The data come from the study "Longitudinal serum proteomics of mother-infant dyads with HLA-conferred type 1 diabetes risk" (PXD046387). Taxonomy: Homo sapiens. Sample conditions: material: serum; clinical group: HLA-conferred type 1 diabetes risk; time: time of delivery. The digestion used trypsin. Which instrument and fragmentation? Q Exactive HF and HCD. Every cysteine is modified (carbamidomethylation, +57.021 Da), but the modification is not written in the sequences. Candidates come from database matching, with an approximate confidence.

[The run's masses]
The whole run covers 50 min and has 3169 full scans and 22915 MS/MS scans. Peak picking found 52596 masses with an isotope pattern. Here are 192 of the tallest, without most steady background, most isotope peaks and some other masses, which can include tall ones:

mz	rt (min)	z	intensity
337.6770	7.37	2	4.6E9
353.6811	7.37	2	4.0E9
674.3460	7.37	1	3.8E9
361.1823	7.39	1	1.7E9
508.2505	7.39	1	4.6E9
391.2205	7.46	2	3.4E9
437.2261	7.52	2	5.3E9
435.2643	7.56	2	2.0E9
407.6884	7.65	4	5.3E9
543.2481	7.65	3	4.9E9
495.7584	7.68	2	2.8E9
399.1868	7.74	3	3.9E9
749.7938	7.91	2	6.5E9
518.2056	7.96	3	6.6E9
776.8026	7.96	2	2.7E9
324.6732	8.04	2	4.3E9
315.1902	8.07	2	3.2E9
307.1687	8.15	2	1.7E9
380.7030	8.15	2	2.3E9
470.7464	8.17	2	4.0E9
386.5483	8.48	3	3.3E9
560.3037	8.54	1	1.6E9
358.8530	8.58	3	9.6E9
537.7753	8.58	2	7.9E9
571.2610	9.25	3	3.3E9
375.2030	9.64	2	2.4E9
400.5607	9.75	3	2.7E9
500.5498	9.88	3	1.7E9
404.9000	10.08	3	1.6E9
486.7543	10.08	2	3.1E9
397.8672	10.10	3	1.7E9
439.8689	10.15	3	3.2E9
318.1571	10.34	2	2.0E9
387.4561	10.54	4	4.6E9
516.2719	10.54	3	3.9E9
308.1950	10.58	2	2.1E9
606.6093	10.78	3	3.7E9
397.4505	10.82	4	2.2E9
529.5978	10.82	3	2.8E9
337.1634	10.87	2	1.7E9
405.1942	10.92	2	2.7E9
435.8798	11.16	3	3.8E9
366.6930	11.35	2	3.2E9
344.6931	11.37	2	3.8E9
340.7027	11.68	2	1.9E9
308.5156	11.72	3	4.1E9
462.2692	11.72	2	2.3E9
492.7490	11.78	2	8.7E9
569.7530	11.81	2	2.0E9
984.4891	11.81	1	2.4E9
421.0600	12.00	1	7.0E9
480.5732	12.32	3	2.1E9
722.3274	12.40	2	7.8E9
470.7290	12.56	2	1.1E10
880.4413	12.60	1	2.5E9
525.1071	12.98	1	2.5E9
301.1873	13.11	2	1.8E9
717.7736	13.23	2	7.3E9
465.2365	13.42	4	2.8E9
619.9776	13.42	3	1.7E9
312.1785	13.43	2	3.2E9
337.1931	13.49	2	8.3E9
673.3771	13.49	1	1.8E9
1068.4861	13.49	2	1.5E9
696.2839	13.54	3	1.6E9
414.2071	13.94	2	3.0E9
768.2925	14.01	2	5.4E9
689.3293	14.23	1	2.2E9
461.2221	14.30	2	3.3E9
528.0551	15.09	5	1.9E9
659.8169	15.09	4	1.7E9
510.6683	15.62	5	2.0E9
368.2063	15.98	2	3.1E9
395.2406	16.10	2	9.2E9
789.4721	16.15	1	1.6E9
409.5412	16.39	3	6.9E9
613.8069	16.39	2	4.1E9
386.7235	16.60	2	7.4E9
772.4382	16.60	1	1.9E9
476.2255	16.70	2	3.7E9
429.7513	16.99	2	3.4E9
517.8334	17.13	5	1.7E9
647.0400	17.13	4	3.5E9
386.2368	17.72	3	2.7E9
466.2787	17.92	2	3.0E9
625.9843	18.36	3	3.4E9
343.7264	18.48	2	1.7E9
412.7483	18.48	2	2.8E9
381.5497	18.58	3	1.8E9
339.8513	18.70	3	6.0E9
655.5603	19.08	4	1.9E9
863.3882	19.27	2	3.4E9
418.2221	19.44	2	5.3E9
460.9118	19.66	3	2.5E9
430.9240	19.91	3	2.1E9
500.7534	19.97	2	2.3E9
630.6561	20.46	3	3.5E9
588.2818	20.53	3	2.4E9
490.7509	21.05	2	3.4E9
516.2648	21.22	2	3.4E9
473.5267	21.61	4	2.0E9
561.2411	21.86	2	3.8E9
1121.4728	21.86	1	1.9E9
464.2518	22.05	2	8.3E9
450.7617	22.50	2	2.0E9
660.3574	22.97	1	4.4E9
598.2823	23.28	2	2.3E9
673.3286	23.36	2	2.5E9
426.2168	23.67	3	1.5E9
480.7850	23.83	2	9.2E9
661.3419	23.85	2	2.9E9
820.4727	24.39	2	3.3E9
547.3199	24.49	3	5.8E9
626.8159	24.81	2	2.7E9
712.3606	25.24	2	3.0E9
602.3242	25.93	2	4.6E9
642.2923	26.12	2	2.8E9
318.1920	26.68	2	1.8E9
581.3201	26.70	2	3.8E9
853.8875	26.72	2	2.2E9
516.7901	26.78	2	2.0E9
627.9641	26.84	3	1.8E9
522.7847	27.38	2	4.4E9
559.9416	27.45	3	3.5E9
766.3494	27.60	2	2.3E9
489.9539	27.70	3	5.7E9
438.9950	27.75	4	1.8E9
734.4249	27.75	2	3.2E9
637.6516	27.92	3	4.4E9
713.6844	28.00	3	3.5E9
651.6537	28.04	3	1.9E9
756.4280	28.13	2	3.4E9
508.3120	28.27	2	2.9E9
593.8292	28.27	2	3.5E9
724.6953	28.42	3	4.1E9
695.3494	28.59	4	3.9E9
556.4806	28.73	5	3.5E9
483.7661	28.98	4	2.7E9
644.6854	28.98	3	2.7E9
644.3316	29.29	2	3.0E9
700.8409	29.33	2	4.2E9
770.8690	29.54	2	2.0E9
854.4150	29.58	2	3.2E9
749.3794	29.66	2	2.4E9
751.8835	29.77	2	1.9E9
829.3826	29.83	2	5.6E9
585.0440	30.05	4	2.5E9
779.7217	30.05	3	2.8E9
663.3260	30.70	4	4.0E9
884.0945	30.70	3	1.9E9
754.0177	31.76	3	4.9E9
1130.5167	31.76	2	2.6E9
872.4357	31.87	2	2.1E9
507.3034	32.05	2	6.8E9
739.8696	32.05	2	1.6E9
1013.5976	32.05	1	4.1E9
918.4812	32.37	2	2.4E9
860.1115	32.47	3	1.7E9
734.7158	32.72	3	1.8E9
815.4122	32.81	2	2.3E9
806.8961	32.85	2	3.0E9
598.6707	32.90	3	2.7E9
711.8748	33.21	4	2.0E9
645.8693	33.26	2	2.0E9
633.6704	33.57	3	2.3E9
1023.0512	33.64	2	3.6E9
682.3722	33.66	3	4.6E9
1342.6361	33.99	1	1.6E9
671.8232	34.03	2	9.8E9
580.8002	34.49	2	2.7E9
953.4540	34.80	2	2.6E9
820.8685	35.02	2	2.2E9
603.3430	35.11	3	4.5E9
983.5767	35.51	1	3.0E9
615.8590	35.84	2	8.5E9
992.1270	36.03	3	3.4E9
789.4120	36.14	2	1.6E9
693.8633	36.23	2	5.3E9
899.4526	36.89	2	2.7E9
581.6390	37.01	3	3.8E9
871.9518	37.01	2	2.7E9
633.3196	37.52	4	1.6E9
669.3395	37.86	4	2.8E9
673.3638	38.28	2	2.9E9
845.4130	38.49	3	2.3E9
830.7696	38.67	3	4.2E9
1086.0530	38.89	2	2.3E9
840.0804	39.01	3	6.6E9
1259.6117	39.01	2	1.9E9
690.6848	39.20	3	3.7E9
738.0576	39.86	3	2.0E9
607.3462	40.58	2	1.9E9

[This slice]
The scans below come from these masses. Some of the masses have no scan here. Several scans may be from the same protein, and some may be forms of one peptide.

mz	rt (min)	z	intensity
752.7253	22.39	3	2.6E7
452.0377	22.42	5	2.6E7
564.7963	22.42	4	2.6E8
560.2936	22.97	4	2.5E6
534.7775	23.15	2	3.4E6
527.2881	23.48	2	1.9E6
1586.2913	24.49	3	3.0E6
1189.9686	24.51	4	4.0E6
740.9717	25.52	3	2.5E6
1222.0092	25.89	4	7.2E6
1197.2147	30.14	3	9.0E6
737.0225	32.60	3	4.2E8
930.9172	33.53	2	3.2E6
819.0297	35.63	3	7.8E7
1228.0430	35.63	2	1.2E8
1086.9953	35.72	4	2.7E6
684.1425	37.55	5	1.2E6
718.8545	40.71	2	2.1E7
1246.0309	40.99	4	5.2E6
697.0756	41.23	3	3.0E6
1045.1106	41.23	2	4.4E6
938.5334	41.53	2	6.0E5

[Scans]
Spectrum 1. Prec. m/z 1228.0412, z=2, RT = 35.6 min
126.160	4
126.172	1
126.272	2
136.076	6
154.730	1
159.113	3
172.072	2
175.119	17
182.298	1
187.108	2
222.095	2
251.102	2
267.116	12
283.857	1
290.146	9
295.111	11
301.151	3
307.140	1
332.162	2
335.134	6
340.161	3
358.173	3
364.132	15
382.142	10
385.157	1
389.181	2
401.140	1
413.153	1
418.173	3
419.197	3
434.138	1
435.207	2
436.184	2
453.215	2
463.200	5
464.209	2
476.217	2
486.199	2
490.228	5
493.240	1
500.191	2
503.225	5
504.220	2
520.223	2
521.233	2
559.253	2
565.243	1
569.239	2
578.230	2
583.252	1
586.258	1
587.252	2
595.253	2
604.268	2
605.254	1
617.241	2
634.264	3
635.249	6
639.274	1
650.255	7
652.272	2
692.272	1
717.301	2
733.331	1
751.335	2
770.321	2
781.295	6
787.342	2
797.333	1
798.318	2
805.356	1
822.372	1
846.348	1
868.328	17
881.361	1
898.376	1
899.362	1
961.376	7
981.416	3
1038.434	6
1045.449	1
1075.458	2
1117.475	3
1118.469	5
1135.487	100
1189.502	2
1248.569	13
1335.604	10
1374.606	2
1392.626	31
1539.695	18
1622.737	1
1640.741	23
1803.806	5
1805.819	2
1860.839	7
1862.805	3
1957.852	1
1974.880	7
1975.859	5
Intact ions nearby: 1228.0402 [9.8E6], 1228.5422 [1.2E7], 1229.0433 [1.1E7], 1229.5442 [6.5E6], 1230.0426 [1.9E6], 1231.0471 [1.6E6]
Peaks accounted for: 136.076 imm Y, 159.113 SV-28 internal, 172.072 NG internal, 175.119 y1, 187.108 SV internal, 251.102 YS internal, 267.116 a2, 290.146 y2, 295.111 b2, 301.151 SVN internal, 332.162 LSM internal, 335.134 NGY internal, 358.173 SVNG internal, 364.132 b3-18, 382.142 b3, 436.184 NGYT internal, 463.200 b4-18, 490.228 y4, 578.230 b5-17, 595.253 b5, 634.264 b6-18, 635.249 b6-17, 650.255 y5, 652.272 b6, 781.295 y6, 797.333 b7-18, 798.318 b7-17, 868.328 y7, 898.376 b8-18, 899.362 b8-17, 981.416 y8, 1038.434 y9, 1045.449 b9-18, 1117.475 y10-18, 1118.469 y10-17, 1135.487 y10, 1189.502 b11-18, 1248.569 y11, 1335.604 y12, 1374.606 y13-18, 1392.626 y13, 1539.695 y14, 1622.737 y15-18, 1640.741 y15, 1803.806 y16, 1805.819 b17, 1860.839 y17, 1957.852 y18-17, 1974.880 y18
Candidate: MYSVNGYTFGSLPGLSMCAEDR - 99%
Source protein: Ceruloplasmin (CP, P00450)

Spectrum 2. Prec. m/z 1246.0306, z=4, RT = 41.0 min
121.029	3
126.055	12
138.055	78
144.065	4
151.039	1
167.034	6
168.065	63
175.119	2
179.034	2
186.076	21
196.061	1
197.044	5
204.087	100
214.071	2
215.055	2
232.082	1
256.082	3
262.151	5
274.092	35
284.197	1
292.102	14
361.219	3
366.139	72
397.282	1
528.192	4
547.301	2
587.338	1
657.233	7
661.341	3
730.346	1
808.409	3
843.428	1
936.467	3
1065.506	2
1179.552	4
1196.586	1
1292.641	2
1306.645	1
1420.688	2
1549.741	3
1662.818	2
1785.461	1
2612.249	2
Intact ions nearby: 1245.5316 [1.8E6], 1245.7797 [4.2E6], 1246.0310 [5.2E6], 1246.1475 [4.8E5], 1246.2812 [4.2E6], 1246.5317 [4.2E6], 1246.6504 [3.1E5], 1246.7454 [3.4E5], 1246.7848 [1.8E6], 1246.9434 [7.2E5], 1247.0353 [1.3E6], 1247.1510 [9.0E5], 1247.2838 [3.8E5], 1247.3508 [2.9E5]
Peaks accounted for: none made
Candidate: unknown

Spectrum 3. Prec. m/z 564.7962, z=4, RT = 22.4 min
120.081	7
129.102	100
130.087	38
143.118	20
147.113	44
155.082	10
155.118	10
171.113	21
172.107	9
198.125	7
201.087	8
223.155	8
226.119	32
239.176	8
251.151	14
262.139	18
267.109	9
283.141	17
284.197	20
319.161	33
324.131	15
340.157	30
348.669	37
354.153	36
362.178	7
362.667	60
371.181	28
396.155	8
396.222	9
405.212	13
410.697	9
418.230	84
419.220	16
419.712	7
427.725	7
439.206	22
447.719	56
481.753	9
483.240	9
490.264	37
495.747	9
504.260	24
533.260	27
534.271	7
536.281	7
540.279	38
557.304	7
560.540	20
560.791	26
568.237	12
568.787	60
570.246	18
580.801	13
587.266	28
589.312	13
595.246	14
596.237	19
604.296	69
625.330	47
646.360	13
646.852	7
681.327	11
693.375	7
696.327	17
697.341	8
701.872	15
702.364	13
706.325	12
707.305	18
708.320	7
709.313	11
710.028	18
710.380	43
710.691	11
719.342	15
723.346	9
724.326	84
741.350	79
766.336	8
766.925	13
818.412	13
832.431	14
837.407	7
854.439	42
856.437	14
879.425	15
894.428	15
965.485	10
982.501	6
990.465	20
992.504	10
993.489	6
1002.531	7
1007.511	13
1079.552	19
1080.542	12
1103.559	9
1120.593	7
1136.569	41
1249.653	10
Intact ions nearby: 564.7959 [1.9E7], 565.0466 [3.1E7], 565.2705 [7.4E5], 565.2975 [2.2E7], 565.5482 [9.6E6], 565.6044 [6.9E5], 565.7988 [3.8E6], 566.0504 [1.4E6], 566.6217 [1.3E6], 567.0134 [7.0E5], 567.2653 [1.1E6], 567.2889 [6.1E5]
Peaks accounted for: 129.102 y1-18, 130.087 y1-17, 143.118 LG-28 internal, 147.113 y1, 155.082 GP internal, 171.113 LG internal, 198.125 PQ-28 internal, 201.087 AE internal, 223.155 HL-28 internal, 226.119 PQ internal, 251.151 HL internal, 262.139 y2, 267.109 EH internal, 283.141 GPQ internal, 284.197 LGI internal, 319.161 y3, 324.131 HAD internal, 354.153 b6-17^2, 362.178 y7-18^2, 362.667 b6^2, 371.181 y7^2, 396.155 EEH internal, 396.222 LGPQ internal, 410.697 b7-17^2, 418.230 y4, 427.725 y8^2, 439.206 b8-17^2, 447.719 b8^2, 483.240 y9-17^2, 495.747 b9-17^2, 504.260 b9^2, 533.260 y5, 540.279 y10^2, 557.304 y16^3, 560.540 p-17^4, 560.791 p-17^4 isotope, 568.787 y11^2, 570.246 b5-17, 580.801 b11-17^2, 587.266 b5, 589.312 b11^2, 604.296 y6, 625.330 y12^2, 696.327 a6, 701.872 b13^2, 706.325 b6-18, 707.305 b6-17, 710.028 y20^3, 710.380 y14^2, 723.346 y7-18, 724.326 b6, 741.350 y7, 766.925 y15^2, 837.407 b7, 854.439 y8, 894.428 b8, 982.501 y9, 1007.511 b9, 1079.552 y10, 1103.559 b10-17, 1120.593 b10, 1136.569 y11, 1249.653 y12
Candidate: KAEEEHLGILGPQLHADVGDK - 99%
Source protein: Ceruloplasmin (CP, P00450)

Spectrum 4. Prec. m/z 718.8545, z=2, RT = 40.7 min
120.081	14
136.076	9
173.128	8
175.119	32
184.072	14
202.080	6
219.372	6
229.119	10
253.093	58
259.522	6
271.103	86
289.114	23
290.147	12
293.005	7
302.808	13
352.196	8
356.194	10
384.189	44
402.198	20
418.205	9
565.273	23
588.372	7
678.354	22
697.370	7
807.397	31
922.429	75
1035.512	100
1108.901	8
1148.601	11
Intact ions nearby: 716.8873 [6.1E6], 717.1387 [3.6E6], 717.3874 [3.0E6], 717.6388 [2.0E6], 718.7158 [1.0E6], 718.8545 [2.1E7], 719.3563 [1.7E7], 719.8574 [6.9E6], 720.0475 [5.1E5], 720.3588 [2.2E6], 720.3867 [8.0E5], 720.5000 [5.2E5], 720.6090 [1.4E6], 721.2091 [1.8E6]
Peaks accounted for: 120.081 imm F, 175.119 y1, 184.072 b2-18, 202.080 b2, 229.119 ID internal, 271.103 b3-18, 289.114 b3, 290.147 y2, 384.189 b4-18, 402.198 b4, 418.205 y3, 565.273 y4, 678.354 y5, 807.397 y6, 922.429 y7, 1035.512 y8, 1148.601 y9
Candidate: (+43.01)-ASSIIDELFQDR - 90%
Source protein: Clusterin (CLU, P10909)

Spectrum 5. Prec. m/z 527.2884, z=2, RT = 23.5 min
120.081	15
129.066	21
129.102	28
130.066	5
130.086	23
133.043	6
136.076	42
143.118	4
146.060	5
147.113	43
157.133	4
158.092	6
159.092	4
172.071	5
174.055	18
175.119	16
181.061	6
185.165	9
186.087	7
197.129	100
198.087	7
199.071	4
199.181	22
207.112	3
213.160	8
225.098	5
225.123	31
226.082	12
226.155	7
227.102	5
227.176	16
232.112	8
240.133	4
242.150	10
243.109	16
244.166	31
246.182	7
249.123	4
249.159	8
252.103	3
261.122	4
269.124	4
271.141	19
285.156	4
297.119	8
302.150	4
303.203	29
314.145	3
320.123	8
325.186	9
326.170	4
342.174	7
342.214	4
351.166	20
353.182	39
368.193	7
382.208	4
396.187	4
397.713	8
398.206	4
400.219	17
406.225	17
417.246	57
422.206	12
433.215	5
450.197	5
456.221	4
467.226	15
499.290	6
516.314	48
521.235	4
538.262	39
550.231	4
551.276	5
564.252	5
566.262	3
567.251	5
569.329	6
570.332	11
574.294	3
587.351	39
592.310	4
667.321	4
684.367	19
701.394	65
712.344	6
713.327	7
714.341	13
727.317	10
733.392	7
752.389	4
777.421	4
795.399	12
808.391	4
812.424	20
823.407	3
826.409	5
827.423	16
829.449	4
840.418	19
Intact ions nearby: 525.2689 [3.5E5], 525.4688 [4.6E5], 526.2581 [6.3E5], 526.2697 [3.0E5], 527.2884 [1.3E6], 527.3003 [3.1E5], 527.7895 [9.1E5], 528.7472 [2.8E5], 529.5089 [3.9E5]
Peaks accounted for: 129.102 y1-18, 130.086 y1-17, 147.113 y1, 158.092 NA-28 internal, 172.071 NG internal, 186.087 NA internal, 197.129 a2, 207.112 b2-18, 225.123 b2, 242.150 IQ internal, 243.109 QN internal, 246.182 y2, 271.141 VNG internal, 285.156 NAV internal, 303.203 y3, 314.145 QNA internal, 325.186 a3, 353.182 b3, 400.219 y4-17, 417.246 y4, 450.197 b4-17, 467.226 b4, 499.290 y5-17, 516.314 y5, 521.235 b5-17, 538.262 b5, 587.351 y6, 684.367 y7-17, 701.394 y7, 808.391 b8, 812.424 y8-17, 829.449 y8
Candidate: (-18.01)-EIQNAVNGVK - 75%
Source protein: Clusterin (CLU, P10909), if the peptide is right

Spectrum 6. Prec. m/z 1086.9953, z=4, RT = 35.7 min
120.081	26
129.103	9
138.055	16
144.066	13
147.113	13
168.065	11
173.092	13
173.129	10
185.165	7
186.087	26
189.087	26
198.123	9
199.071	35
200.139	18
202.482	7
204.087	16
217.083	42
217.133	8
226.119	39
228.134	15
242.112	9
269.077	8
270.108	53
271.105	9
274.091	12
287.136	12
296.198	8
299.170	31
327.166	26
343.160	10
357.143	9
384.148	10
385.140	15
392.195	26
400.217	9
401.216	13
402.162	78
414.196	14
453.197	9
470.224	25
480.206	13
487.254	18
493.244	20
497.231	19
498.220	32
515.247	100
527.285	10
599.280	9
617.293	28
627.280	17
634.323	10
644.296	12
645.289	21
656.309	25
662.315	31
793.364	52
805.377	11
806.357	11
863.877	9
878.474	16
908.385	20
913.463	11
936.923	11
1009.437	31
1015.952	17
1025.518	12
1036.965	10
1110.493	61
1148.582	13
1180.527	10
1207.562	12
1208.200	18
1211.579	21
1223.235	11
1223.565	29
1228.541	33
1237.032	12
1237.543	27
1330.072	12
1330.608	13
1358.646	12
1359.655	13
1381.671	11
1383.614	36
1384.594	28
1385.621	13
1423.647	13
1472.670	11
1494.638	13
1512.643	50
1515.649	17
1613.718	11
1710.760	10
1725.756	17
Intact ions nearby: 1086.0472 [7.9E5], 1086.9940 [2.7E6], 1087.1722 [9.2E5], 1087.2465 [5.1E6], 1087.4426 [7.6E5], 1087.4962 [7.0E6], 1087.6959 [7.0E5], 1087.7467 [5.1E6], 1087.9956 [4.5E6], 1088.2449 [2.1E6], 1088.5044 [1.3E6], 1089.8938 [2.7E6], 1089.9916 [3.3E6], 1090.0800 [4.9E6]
Peaks accounted for: 120.081 imm F, 129.103 y1-18, 147.113 y1, 173.092 TA internal, 186.087 AN internal, 189.087 a2, 198.123 PQ-28 internal, 199.071 b2-18, 200.139 NL-28 internal, 217.083 b2, 226.119 PQ internal, 228.134 NL internal, 270.108 b3-18, 287.136 TAN internal, 299.170 ANL internal, 327.166 PQT internal, 343.160 NVE internal, 384.148 b4-18, 385.140 b4-17, 392.195 y4, 400.217 TANL internal, 402.162 b4, 414.196 PQTS internal, 487.254 a5, 493.244 y5, 497.231 b5-18, 498.220 b5-17, 515.247 b5, 527.285 PQTSL internal, 634.323 a6, 644.296 b6-18, 645.289 b6-17, 656.309 y6, 662.315 b6, 793.364 y7, 806.357 y14^2, 908.385 y8, 936.923 y16^2, 1009.437 y9, 1015.952 y18^2, 1110.493 y10, 1223.565 y11, 1228.541 y32^3, 1237.032 y22^2, 1237.543 y22^2 isotope, 1330.072 y23^2, 1383.614 y12, 1472.670 b26-18^2, 1494.638 y13-18, 1512.643 y13, 1710.760 b30-17^2, 1725.756 y15
Candidate: DTANLFPQTSLTLHM(+15.99)WPDTEGTFNVECLTTDHYTGGMK - 98%
Source protein: Ceruloplasmin (CP, P00450)

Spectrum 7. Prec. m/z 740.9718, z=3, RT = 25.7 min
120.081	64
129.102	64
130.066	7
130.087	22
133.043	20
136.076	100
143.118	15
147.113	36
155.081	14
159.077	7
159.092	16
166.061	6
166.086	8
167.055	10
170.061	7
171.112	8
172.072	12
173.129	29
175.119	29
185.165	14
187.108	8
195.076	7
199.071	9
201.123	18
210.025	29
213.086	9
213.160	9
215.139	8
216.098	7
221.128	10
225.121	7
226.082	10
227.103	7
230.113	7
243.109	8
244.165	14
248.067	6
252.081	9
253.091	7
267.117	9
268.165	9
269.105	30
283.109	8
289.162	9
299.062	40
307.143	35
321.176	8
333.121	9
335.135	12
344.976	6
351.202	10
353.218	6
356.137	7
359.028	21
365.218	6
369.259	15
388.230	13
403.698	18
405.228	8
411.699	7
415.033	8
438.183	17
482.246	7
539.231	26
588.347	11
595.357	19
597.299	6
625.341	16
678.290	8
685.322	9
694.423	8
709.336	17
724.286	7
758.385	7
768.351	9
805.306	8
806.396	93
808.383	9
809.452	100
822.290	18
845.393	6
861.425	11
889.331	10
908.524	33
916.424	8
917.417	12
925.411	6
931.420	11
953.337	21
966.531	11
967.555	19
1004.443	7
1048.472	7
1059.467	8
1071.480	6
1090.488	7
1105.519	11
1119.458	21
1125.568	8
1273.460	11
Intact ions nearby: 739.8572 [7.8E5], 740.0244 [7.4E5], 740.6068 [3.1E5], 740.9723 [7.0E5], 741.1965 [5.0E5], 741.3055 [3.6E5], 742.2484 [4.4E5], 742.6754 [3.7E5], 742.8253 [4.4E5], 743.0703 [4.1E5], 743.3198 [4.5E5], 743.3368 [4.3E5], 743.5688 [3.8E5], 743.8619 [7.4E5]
Peaks accounted for: 120.081 imm F, 129.102 y1-18, 130.087 y1-17, 133.043 imm C(cam), 136.076 imm Y, 147.113 y1, 268.165 PGL internal, 269.105 b2, 307.143 y2, 335.135 YGN internal, 356.137 b3, 403.698 y7^2, 438.183 y3, 539.231 y4, 709.336 y6, 806.396 y7, 822.290 b7, 889.331 b8-64, 917.417 y8-17, 953.337 b8, 1105.519 y10
Candidate: MHSM(+15.99)N(+0.98)GFMYGNQPGLTMCK - 90%
Source protein: Ceruloplasmin (CP, P00450)

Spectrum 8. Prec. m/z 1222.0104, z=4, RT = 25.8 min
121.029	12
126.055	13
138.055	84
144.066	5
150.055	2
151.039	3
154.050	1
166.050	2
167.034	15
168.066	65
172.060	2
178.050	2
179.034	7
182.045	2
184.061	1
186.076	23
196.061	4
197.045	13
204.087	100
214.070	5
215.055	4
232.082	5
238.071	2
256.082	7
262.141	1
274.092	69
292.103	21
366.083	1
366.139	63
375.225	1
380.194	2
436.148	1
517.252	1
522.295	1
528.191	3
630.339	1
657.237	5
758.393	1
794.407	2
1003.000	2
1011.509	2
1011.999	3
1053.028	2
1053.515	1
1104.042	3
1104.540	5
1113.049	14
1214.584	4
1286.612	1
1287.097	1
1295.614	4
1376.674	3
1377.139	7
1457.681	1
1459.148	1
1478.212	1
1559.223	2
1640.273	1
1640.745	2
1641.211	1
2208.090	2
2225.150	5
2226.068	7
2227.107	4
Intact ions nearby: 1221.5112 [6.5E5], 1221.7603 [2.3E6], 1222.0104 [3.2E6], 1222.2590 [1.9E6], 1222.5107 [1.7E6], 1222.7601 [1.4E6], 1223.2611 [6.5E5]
Peaks accounted for: 138.055 HexNAc fragment oxonium, 144.066 HexNAc fragment oxonium, 168.066 HexNAc-2H2O oxonium, 186.076 HexNAc-H2O oxonium, 204.087 HexNAc oxonium, 262.141 y2, 274.092 NeuAc-H2O oxonium, 292.103 NeuAc oxonium, 366.139 HexHexNAc oxonium, 375.225 y3, 380.194 b3, 517.252 b4, 522.295 y4, 528.191 Hex2HexNAc oxonium, 630.339 b5, 657.237 HexHexNAcNeuAc oxonium, 758.393 b6, 794.407 y7, 1011.509 Y0^2, 1113.049 Y1^2, 1214.584 Y2^2, 1295.614 Y3^2, 1457.681 Y5^2
Candidate: ELHHLQEQN(+2861.00)VSNAFLDK with an M+2 precursor - 90%
Source protein: Ceruloplasmin (CP, P00450)

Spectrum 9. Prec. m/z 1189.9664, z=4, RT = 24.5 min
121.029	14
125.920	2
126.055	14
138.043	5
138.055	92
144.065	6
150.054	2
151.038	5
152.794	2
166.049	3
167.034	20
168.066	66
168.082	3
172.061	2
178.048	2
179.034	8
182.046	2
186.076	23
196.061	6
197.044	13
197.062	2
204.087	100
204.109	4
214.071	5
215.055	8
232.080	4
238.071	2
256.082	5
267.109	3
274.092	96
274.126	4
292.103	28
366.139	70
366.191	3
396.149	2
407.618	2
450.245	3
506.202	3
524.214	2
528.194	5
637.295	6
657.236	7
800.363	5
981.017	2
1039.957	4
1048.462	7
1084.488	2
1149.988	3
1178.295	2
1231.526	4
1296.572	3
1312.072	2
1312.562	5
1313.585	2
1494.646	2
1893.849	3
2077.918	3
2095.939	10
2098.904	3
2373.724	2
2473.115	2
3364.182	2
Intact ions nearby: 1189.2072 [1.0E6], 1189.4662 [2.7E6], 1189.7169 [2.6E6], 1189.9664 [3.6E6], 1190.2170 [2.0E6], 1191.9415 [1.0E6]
Peaks accounted for: 138.055 HexNAc fragment oxonium, 144.065 HexNAc fragment oxonium, 168.066 HexNAc-2H2O oxonium, 186.076 HexNAc-H2O oxonium, 204.087 HexNAc oxonium, 267.109 b2, 366.139 HexHexNAc oxonium, 396.149 b3, 450.245 y3, 506.202 b5-18, 524.214 b5, 528.194 Hex2HexNAc oxonium, 637.295 b6, 800.363 b7, 1048.462 Y1^2, 1149.988 Y2^2, 1312.072 Y4^2, 2095.939 Y1
Candidate: EHEGAIYPDNTTDFQR carrying about 2864 Da of N-glycan of unsettled composition - 90%
Source protein: Ceruloplasmin (CP, P00450)

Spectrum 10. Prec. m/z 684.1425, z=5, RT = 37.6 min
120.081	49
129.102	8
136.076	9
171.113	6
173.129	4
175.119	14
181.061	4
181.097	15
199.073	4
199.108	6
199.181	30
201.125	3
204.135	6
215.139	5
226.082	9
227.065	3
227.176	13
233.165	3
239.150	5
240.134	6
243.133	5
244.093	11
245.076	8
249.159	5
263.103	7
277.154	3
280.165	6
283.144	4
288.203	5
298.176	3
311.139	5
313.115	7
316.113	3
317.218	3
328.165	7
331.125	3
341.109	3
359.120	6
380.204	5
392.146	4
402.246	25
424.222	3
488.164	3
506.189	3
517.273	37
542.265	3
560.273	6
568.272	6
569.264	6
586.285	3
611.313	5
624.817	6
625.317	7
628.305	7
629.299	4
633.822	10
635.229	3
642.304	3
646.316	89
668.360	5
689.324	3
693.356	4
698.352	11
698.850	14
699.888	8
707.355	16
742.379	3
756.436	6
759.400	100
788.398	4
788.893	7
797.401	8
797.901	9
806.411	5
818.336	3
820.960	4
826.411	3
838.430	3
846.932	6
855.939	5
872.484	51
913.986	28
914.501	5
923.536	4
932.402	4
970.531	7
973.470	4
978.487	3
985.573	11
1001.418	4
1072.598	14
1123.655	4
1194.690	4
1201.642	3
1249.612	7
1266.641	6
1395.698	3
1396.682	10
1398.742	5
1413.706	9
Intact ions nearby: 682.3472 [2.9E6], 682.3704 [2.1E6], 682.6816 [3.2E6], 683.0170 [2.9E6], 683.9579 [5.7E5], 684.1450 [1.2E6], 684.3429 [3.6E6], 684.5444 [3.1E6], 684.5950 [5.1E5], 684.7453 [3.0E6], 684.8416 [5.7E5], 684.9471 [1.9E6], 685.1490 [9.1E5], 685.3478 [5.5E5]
Peaks accounted for: 120.081 b2-18^2, 136.076 imm Y, 171.113 PT-28 internal, 173.129 TV-28 internal, 175.119 y1, 181.097 PT-18 internal, 199.108 PT internal, 199.181 LL-28 internal, 201.125 TV internal, 215.139 LE-28 internal, 226.082 EN-18 internal, 227.065 DE-18 internal, 227.176 LL internal, 239.150 b2-18, 240.134 b2-17, 243.133 LE internal, 244.093 EN internal, 245.076 DE internal, 249.159 YL-28 internal, 263.103 FD internal, 277.154 YL internal, 280.165 PTV-18 internal, 283.144 FY-28 internal, 288.203 y2, 298.176 PTV internal, 311.139 FY internal, 313.115 NES-18 internal, 331.125 NES internal, 341.109 DEN-18 internal, 359.120 DEN internal, 380.204 y6^2, 392.146 FDE internal, 402.246 y3, 424.222 FYL internal, 488.164 DENE internal, 506.189 FDEN internal, 517.273 y4, 560.273 PTVFD internal, 568.272 b5-18, 586.285 b5, 624.817 b10-18^2, 625.317 b10-18^2 isotope, 628.305 y5-18, 633.822 b10^2, 646.316 y5, 698.352 b11-18^2, 698.850 b11-17^2, 707.355 b11^2, 742.379 y6-17, 759.400 y6, 797.401 b13-18^2, 797.901 b13-17^2, 806.411 b13^2, 846.932 b14-18^2, 855.939 b14^2, 872.484 y7, 973.470 b8-17, 985.573 y8, 1072.598 y9, 1201.642 y10, 1249.612 b10-17, 1266.641 b10, 1395.698 b11-18, 1396.682 b11-17, 1413.706 b11
Candidate: QKDVDKEFYLFPTVFDENESLLLEDNIR - 99%
Source protein: Ceruloplasmin (CP, P00450)

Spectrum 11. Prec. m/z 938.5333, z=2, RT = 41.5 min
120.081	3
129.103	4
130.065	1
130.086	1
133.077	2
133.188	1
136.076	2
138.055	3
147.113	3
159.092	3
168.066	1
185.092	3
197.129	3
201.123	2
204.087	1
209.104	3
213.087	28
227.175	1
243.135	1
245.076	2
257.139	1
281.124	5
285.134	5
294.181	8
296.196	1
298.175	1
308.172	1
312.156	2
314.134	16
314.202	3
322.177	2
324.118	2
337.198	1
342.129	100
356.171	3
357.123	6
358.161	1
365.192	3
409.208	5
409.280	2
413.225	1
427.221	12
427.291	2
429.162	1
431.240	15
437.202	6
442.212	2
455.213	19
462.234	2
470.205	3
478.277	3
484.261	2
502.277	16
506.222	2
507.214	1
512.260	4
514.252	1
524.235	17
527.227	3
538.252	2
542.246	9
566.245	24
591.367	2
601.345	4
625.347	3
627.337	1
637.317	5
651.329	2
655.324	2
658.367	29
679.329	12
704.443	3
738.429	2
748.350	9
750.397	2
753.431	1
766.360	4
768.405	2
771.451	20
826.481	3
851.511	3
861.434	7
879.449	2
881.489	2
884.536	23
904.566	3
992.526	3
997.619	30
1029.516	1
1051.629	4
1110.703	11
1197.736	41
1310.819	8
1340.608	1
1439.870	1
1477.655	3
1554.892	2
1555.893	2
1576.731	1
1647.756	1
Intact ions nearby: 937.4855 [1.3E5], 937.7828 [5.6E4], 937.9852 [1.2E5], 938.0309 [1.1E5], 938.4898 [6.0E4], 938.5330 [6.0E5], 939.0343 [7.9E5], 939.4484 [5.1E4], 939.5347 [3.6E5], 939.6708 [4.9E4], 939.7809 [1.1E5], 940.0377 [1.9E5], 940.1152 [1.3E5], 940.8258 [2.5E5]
Peaks accounted for: 120.081 imm F, 129.103 y1-18, 130.086 y1-17, 147.113 y1, 185.092 PD-28 internal, 197.129 a2, 201.123 IS internal, 209.104 AH internal, 213.087 PD internal, 227.175 IL internal, 243.135 EI internal, 245.076 DE internal, 257.139 HF-28 internal, 285.134 HF internal, 294.181 y2, 308.172 VAH internal, 322.177 b3, 324.118 PDE-18 internal, 342.129 PDE internal, 356.171 AHF internal, 358.161 DEI internal, 365.192 GVAH internal, 409.208 a4, 427.291 ISIL internal, 431.240 y3, 437.202 b4, 455.213 IPDE internal, 502.277 y4, 538.252 a5, 542.246 PDEIS internal, 566.245 b5, 601.345 y5, 655.324 PDEISI internal, 658.367 y6, 679.329 b6, 748.350 b7-18, 766.360 b7, 771.451 y7, 826.481 y15^2, 861.434 b8-18, 879.449 b8, 884.536 y8, 992.526 b9, 997.619 y9, 1110.703 y10, 1197.736 y11, 1310.819 y12, 1439.870 y13, 1554.892 y14, 1555.893 y14 isotope
Candidate: (-18.01)-EIPDEISILLLGVAHFK - 75%
Source protein: Pigment epithelium-derived factor (SERPINF1, P36955), if the peptide is right

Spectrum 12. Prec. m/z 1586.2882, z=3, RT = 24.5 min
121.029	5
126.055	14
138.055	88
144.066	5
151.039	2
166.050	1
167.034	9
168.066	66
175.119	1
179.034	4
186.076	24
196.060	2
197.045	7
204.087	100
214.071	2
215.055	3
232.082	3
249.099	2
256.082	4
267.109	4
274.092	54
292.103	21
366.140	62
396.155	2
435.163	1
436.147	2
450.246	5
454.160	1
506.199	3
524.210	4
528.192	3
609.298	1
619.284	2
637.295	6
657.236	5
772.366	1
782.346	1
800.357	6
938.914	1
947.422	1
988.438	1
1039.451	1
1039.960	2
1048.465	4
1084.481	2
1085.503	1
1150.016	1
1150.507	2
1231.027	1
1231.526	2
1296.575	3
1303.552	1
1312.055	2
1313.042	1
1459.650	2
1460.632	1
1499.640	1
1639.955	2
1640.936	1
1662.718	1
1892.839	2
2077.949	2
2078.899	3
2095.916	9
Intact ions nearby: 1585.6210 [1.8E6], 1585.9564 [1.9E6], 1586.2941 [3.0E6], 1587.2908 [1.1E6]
Peaks accounted for: 138.055 HexNAc fragment oxonium, 144.066 HexNAc fragment oxonium, 168.066 HexNAc-2H2O oxonium, 175.119 y1, 186.076 HexNAc-H2O oxonium, 204.087 HexNAc oxonium, 249.099 b2-18, 267.109 b2, 366.140 HexHexNAc oxonium, 396.155 b3, 435.163 b4-18, 450.246 y3, 506.199 b5-18, 524.210 b5, 528.192 Hex2HexNAc oxonium, 609.298 a6, 619.284 b6-18, 637.295 b6, 772.366 a7, 782.346 b7-18, 800.357 b7, 1048.465 Y1^2, 1231.027 Y3^2, 1231.526 Y3^2 isotope, 1312.055 Y4^2, 1892.839 Y0, 2095.916 Y1
Candidate: EHEGAIYPDNTTDFQR plus an N-glycan near 2864 Da; its composition is open - 90%
Source protein: Ceruloplasmin (CP, P00450)

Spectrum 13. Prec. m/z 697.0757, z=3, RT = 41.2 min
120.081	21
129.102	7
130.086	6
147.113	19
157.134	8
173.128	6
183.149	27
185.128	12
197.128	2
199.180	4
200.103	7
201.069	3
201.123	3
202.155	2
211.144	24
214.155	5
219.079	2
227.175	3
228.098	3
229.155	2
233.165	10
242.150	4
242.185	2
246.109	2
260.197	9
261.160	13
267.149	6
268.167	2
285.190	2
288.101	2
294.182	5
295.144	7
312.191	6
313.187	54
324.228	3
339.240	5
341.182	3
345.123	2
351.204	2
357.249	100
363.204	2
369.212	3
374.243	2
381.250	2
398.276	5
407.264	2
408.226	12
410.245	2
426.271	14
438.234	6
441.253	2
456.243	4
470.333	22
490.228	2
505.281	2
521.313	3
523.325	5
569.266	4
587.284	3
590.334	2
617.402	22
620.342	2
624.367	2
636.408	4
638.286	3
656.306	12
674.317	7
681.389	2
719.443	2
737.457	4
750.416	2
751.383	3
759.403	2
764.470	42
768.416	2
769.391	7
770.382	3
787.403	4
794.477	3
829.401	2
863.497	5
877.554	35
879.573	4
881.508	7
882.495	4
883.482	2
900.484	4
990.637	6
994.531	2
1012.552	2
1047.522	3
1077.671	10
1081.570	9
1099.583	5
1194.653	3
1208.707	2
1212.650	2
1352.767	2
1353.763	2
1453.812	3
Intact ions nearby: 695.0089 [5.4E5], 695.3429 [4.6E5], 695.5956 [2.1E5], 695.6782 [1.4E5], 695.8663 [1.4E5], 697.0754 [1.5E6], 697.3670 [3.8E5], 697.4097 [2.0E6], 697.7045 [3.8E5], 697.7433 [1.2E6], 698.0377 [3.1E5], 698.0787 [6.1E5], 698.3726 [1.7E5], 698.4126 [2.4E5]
Peaks accounted for: 120.081 imm F, 129.102 y1-18, 130.086 y1-17, 147.113 y1, 157.134 a2, 173.128 SI-28 internal, 183.149 LP-28 internal, 185.128 b2, 199.180 II-28 internal, 200.103 AQ internal, 201.069 SM-18 internal, 201.123 SI internal, 211.144 LP internal, 214.155 QL-28 internal, 219.079 SM internal, 227.175 II internal, 228.098 TGS-18 internal, 233.165 IF-28 internal, 242.150 QL internal, 242.185 y2-18, 246.109 TGS internal, 260.197 y2, 261.160 IF internal, 267.149 FF-28 internal, 285.190 a3, 294.182 PLT-18 internal, 295.144 FF internal, 312.191 PLT internal, 313.187 b3, 324.228 LPL internal, 339.240 y3-18, 357.249 y3, 369.212 PLTG internal, 374.243 IIF internal, 398.276 a4, 408.226 IFF internal, 426.271 b4, 456.243 PLTGS internal, 470.333 y4, 505.281 FFLP internal, 521.313 IIFF internal, 523.325 b5, 587.284 PLTGSM internal, 617.402 y5, 636.408 b6, 719.443 b7-18, 737.457 b7, 764.470 y6, 794.477 b8, 863.497 b9-18, 877.554 y7, 881.508 b9, 990.637 y8, 994.531 b10-18, 1012.552 b10, 1077.671 y9, 1081.570 b11-18, 1099.583 b11, 1194.653 b12-18, 1208.707 y10, 1352.767 y12, 1353.763 y12 isotope, 1453.812 y13
Candidate: IAQLPLTGSMSIIFFLPLK - 99%
Source protein: Pigment epithelium-derived factor (SERPINF1, P36955)

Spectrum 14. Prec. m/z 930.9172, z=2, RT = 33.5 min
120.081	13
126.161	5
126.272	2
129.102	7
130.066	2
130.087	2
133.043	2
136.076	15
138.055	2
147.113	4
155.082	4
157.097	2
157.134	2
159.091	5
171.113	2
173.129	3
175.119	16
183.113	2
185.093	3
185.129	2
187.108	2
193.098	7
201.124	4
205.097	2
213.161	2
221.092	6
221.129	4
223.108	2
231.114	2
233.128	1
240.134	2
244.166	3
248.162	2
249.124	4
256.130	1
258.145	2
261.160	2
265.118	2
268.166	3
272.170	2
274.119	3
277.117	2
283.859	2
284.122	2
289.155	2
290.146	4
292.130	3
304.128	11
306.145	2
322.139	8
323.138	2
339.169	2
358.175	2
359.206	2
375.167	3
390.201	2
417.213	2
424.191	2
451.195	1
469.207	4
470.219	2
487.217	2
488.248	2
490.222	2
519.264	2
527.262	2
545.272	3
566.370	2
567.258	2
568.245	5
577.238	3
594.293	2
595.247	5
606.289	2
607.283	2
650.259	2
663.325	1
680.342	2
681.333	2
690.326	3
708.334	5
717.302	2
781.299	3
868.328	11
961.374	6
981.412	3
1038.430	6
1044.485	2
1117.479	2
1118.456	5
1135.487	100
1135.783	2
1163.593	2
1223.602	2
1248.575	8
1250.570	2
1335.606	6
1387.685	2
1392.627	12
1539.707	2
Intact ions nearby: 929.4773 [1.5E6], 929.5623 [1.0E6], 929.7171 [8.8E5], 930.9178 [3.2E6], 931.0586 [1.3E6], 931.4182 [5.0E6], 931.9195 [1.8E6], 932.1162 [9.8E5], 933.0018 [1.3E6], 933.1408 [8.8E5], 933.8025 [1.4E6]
Compared with scan 1, the neutral mass is about 594.25 Da lighter. Shared peaks include that scan's y7, y8, y9, y10, y11, y12, y13 and y14.
Peaks accounted for: 120.081 imm F, 133.043 imm C(cam), 136.076 imm Y, 155.082 PG internal, 171.113 GL internal, 173.129 SL-28 internal, 175.119 y1, 183.113 SL-18 internal, 193.098 a2, 201.124 SL internal, 205.097 FG internal, 221.092 b2, 221.129 TF-28 internal, 231.114 TF-18 internal, 240.134 GSL-18 internal, 249.124 TF internal, 258.145 GSL internal, 265.118 YT internal, 268.166 LPG internal, 274.119 FGS-18 internal, 290.146 y2, 292.130 FGS internal, 304.128 b3-18, 306.145 TFG internal, 322.139 b3, 451.195 b4-18, 469.207 b4, 490.222 y4, 568.245 y10^2, 595.247 b6-18, 650.259 y5, 708.334 b7-18, 781.299 y6, 868.328 y7, 981.412 y8, 1038.430 y9, 1117.479 y10-18, 1118.456 y10-17, 1135.487 y10, 1248.575 y11, 1335.606 y12, 1392.627 y13, 1539.707 y14
Candidate: GYTFGSLPGLSMCAEDR - 99%
Source protein: Ceruloplasmin (CP, P00450)

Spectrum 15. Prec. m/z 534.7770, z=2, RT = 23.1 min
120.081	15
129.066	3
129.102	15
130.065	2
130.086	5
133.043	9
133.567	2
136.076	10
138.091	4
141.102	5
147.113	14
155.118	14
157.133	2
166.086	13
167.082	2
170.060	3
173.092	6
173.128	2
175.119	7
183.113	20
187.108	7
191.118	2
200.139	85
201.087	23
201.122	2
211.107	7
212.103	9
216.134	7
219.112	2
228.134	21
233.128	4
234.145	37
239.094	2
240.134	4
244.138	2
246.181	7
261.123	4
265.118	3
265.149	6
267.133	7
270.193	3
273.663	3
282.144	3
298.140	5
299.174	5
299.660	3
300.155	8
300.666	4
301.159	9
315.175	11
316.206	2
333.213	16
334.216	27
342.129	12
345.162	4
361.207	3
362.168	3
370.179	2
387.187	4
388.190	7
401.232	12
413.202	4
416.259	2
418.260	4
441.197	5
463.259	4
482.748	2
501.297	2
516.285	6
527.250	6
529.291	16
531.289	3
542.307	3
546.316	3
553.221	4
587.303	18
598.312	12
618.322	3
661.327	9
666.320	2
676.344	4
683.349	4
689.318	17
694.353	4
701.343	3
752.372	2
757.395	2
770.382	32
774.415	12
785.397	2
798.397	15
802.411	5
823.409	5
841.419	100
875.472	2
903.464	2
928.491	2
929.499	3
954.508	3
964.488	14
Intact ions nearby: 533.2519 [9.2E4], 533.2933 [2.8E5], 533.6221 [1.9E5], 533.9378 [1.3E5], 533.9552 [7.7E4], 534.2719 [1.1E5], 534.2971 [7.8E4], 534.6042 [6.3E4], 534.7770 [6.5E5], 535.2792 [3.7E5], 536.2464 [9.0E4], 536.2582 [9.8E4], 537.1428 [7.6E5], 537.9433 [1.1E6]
Peaks accounted for: 120.081 imm F, 136.076 imm Y, 166.086 y1, 200.139 a2, 211.107 b2-17, 228.134 b2, 267.133 y2, 282.144 b3-17, 299.174 b3, 315.175 ASR internal, 362.168 PYT internal, 527.250 y4, 542.307 b5, 666.320 y5-17, 683.349 y5, 752.372 y6-18, 770.382 y6, 785.397 b7-17, 802.411 b7, 823.409 y7-18, 841.419 y7, 875.472 a8, 903.464 b8, 954.508 y8
Candidate: NLASRPYTF - 99%
Source protein: Ceruloplasmin (CP, P00450)

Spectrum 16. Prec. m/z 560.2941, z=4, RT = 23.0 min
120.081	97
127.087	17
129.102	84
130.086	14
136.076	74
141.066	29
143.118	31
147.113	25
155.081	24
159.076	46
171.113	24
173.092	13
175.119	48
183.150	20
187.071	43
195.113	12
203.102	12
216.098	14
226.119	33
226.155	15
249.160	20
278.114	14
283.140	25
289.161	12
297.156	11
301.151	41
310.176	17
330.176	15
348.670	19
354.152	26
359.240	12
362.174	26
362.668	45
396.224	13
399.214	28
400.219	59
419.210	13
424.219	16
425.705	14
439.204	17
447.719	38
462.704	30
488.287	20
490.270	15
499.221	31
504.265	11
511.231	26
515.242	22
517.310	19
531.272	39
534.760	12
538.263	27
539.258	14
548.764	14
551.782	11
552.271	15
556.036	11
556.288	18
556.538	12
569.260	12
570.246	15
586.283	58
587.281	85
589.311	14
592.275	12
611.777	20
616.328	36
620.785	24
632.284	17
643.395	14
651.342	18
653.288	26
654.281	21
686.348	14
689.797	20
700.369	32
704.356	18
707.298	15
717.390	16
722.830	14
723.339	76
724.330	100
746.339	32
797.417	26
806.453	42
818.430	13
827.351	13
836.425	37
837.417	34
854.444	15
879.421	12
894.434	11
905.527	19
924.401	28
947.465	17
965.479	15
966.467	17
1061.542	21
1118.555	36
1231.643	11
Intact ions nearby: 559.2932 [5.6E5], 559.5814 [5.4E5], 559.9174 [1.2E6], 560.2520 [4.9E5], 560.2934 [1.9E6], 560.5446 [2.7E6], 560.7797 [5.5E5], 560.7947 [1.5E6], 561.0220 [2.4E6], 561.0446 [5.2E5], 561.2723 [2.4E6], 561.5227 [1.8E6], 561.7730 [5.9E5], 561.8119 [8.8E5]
Compared with scan 3, the neutral mass is about 18.01 Da lighter. Shared peaks include that scan's b6, b6^2, b7, b8, b8^2, b9^2, b11^2 and y1. Moved by the same mass: scan 3's y3 to 301.151, y4 to 400.219, y5 to 515.242, y6 to 586.283, y7 to 723.339.
Peaks accounted for: 129.102 y1-18, 130.086 y1-17, 147.113 y1, 226.119 y2-18, 283.140 y3-18, 301.151 y3, 354.152 b6-17^2, 362.174 y7^2, 362.668 b6^2, 396.224 LGPQ internal, 400.219 y4, 419.210 b7^2, 439.204 b8-17^2, 447.719 b8^2, 504.265 b9^2, 515.242 y5, 531.272 y10^2, 556.036 p-17^4, 556.288 p-17^4 isotope, 556.538 p-17^4 2nd isotope, 569.260 b5-18, 570.246 b5-17, 586.283 y6, 589.311 b11^2, 616.328 y12^2, 707.298 b6-17, 723.339 y7, 724.330 b6, 818.430 y8-18, 836.425 y8, 837.417 b7, 894.434 b8, 947.465 y9-17, 1061.542 y10, 1118.555 y11, 1231.643 y12
Candidate: KAEEEHLGILGPQLHADVGD(-18.01)K - 90%
Source protein: Ceruloplasmin (CP, P00450)

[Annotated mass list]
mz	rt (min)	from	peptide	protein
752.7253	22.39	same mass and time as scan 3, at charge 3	KAEEEHLGILGPQLHADVGDK	CP
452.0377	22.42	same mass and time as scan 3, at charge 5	KAEEEHLGILGPQLHADVGDK	CP
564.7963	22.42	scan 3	KAEEEHLGILGPQLHADVGDK	CP
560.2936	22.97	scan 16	KAEEEHLGILGPQLHADVGD(-18.01)K	CP
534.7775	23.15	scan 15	NLASRPYTF	CP
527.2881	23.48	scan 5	(-18.01)-EIQNAVNGVK (uncertain)	CLU, if the peptide is right
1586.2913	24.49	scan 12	EHEGAIYPDNTTDFQR, glycosylated (about 2864 Da of glycan, composition uncertain)	CP
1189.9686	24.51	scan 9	EHEGAIYPDNTTDFQR plus an N-glycan near 2864 Da; its composition is open	CP
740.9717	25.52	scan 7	MHSM(+15.99)N(+0.98)GFMYGNQPGLTMCK	CP
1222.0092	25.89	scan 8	ELHHLQEQN(+2861.00)VSNAFLDK with an M+2 precursor	CP
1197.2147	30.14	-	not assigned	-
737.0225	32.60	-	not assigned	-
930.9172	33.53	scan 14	GYTFGSLPGLSMCAEDR	CP
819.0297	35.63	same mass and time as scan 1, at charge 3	MYSVNGYTFGSLPGLSMCAEDR	CP
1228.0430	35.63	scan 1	MYSVNGYTFGSLPGLSMCAEDR	CP
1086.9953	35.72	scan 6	DTANLFPQTSLTLHM(+15.99)WPDTEGTFNVECLTTDHYTGGMK	CP
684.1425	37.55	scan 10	QKDVDKEFYLFPTVFDENESLLLEDNIR	CP
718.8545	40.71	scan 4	(+43.01)-ASSIIDELFQDR	CLU
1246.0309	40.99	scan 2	not assigned	-
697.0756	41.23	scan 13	IAQLPLTGSMSIIFFLPLK	SERPINF1
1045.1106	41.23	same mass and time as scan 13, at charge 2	IAQLPLTGSMSIIFFLPLK	SERPINF1
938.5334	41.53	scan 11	(-18.01)-EIPDEISILLLGVAHFK (uncertain)	SERPINF1, if the peptide is right

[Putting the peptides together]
- Scans 1, 3, 6, 7, 8, 9, 10, 12, 14, 15 and 16: 9 peptides of Ceruloplasmin (CP, P00450). These scans cover residues 111-119, 129-144, 259-280, 571-598, 620-638, 673-710, 754-770 and 799-819 of its 1065 residues.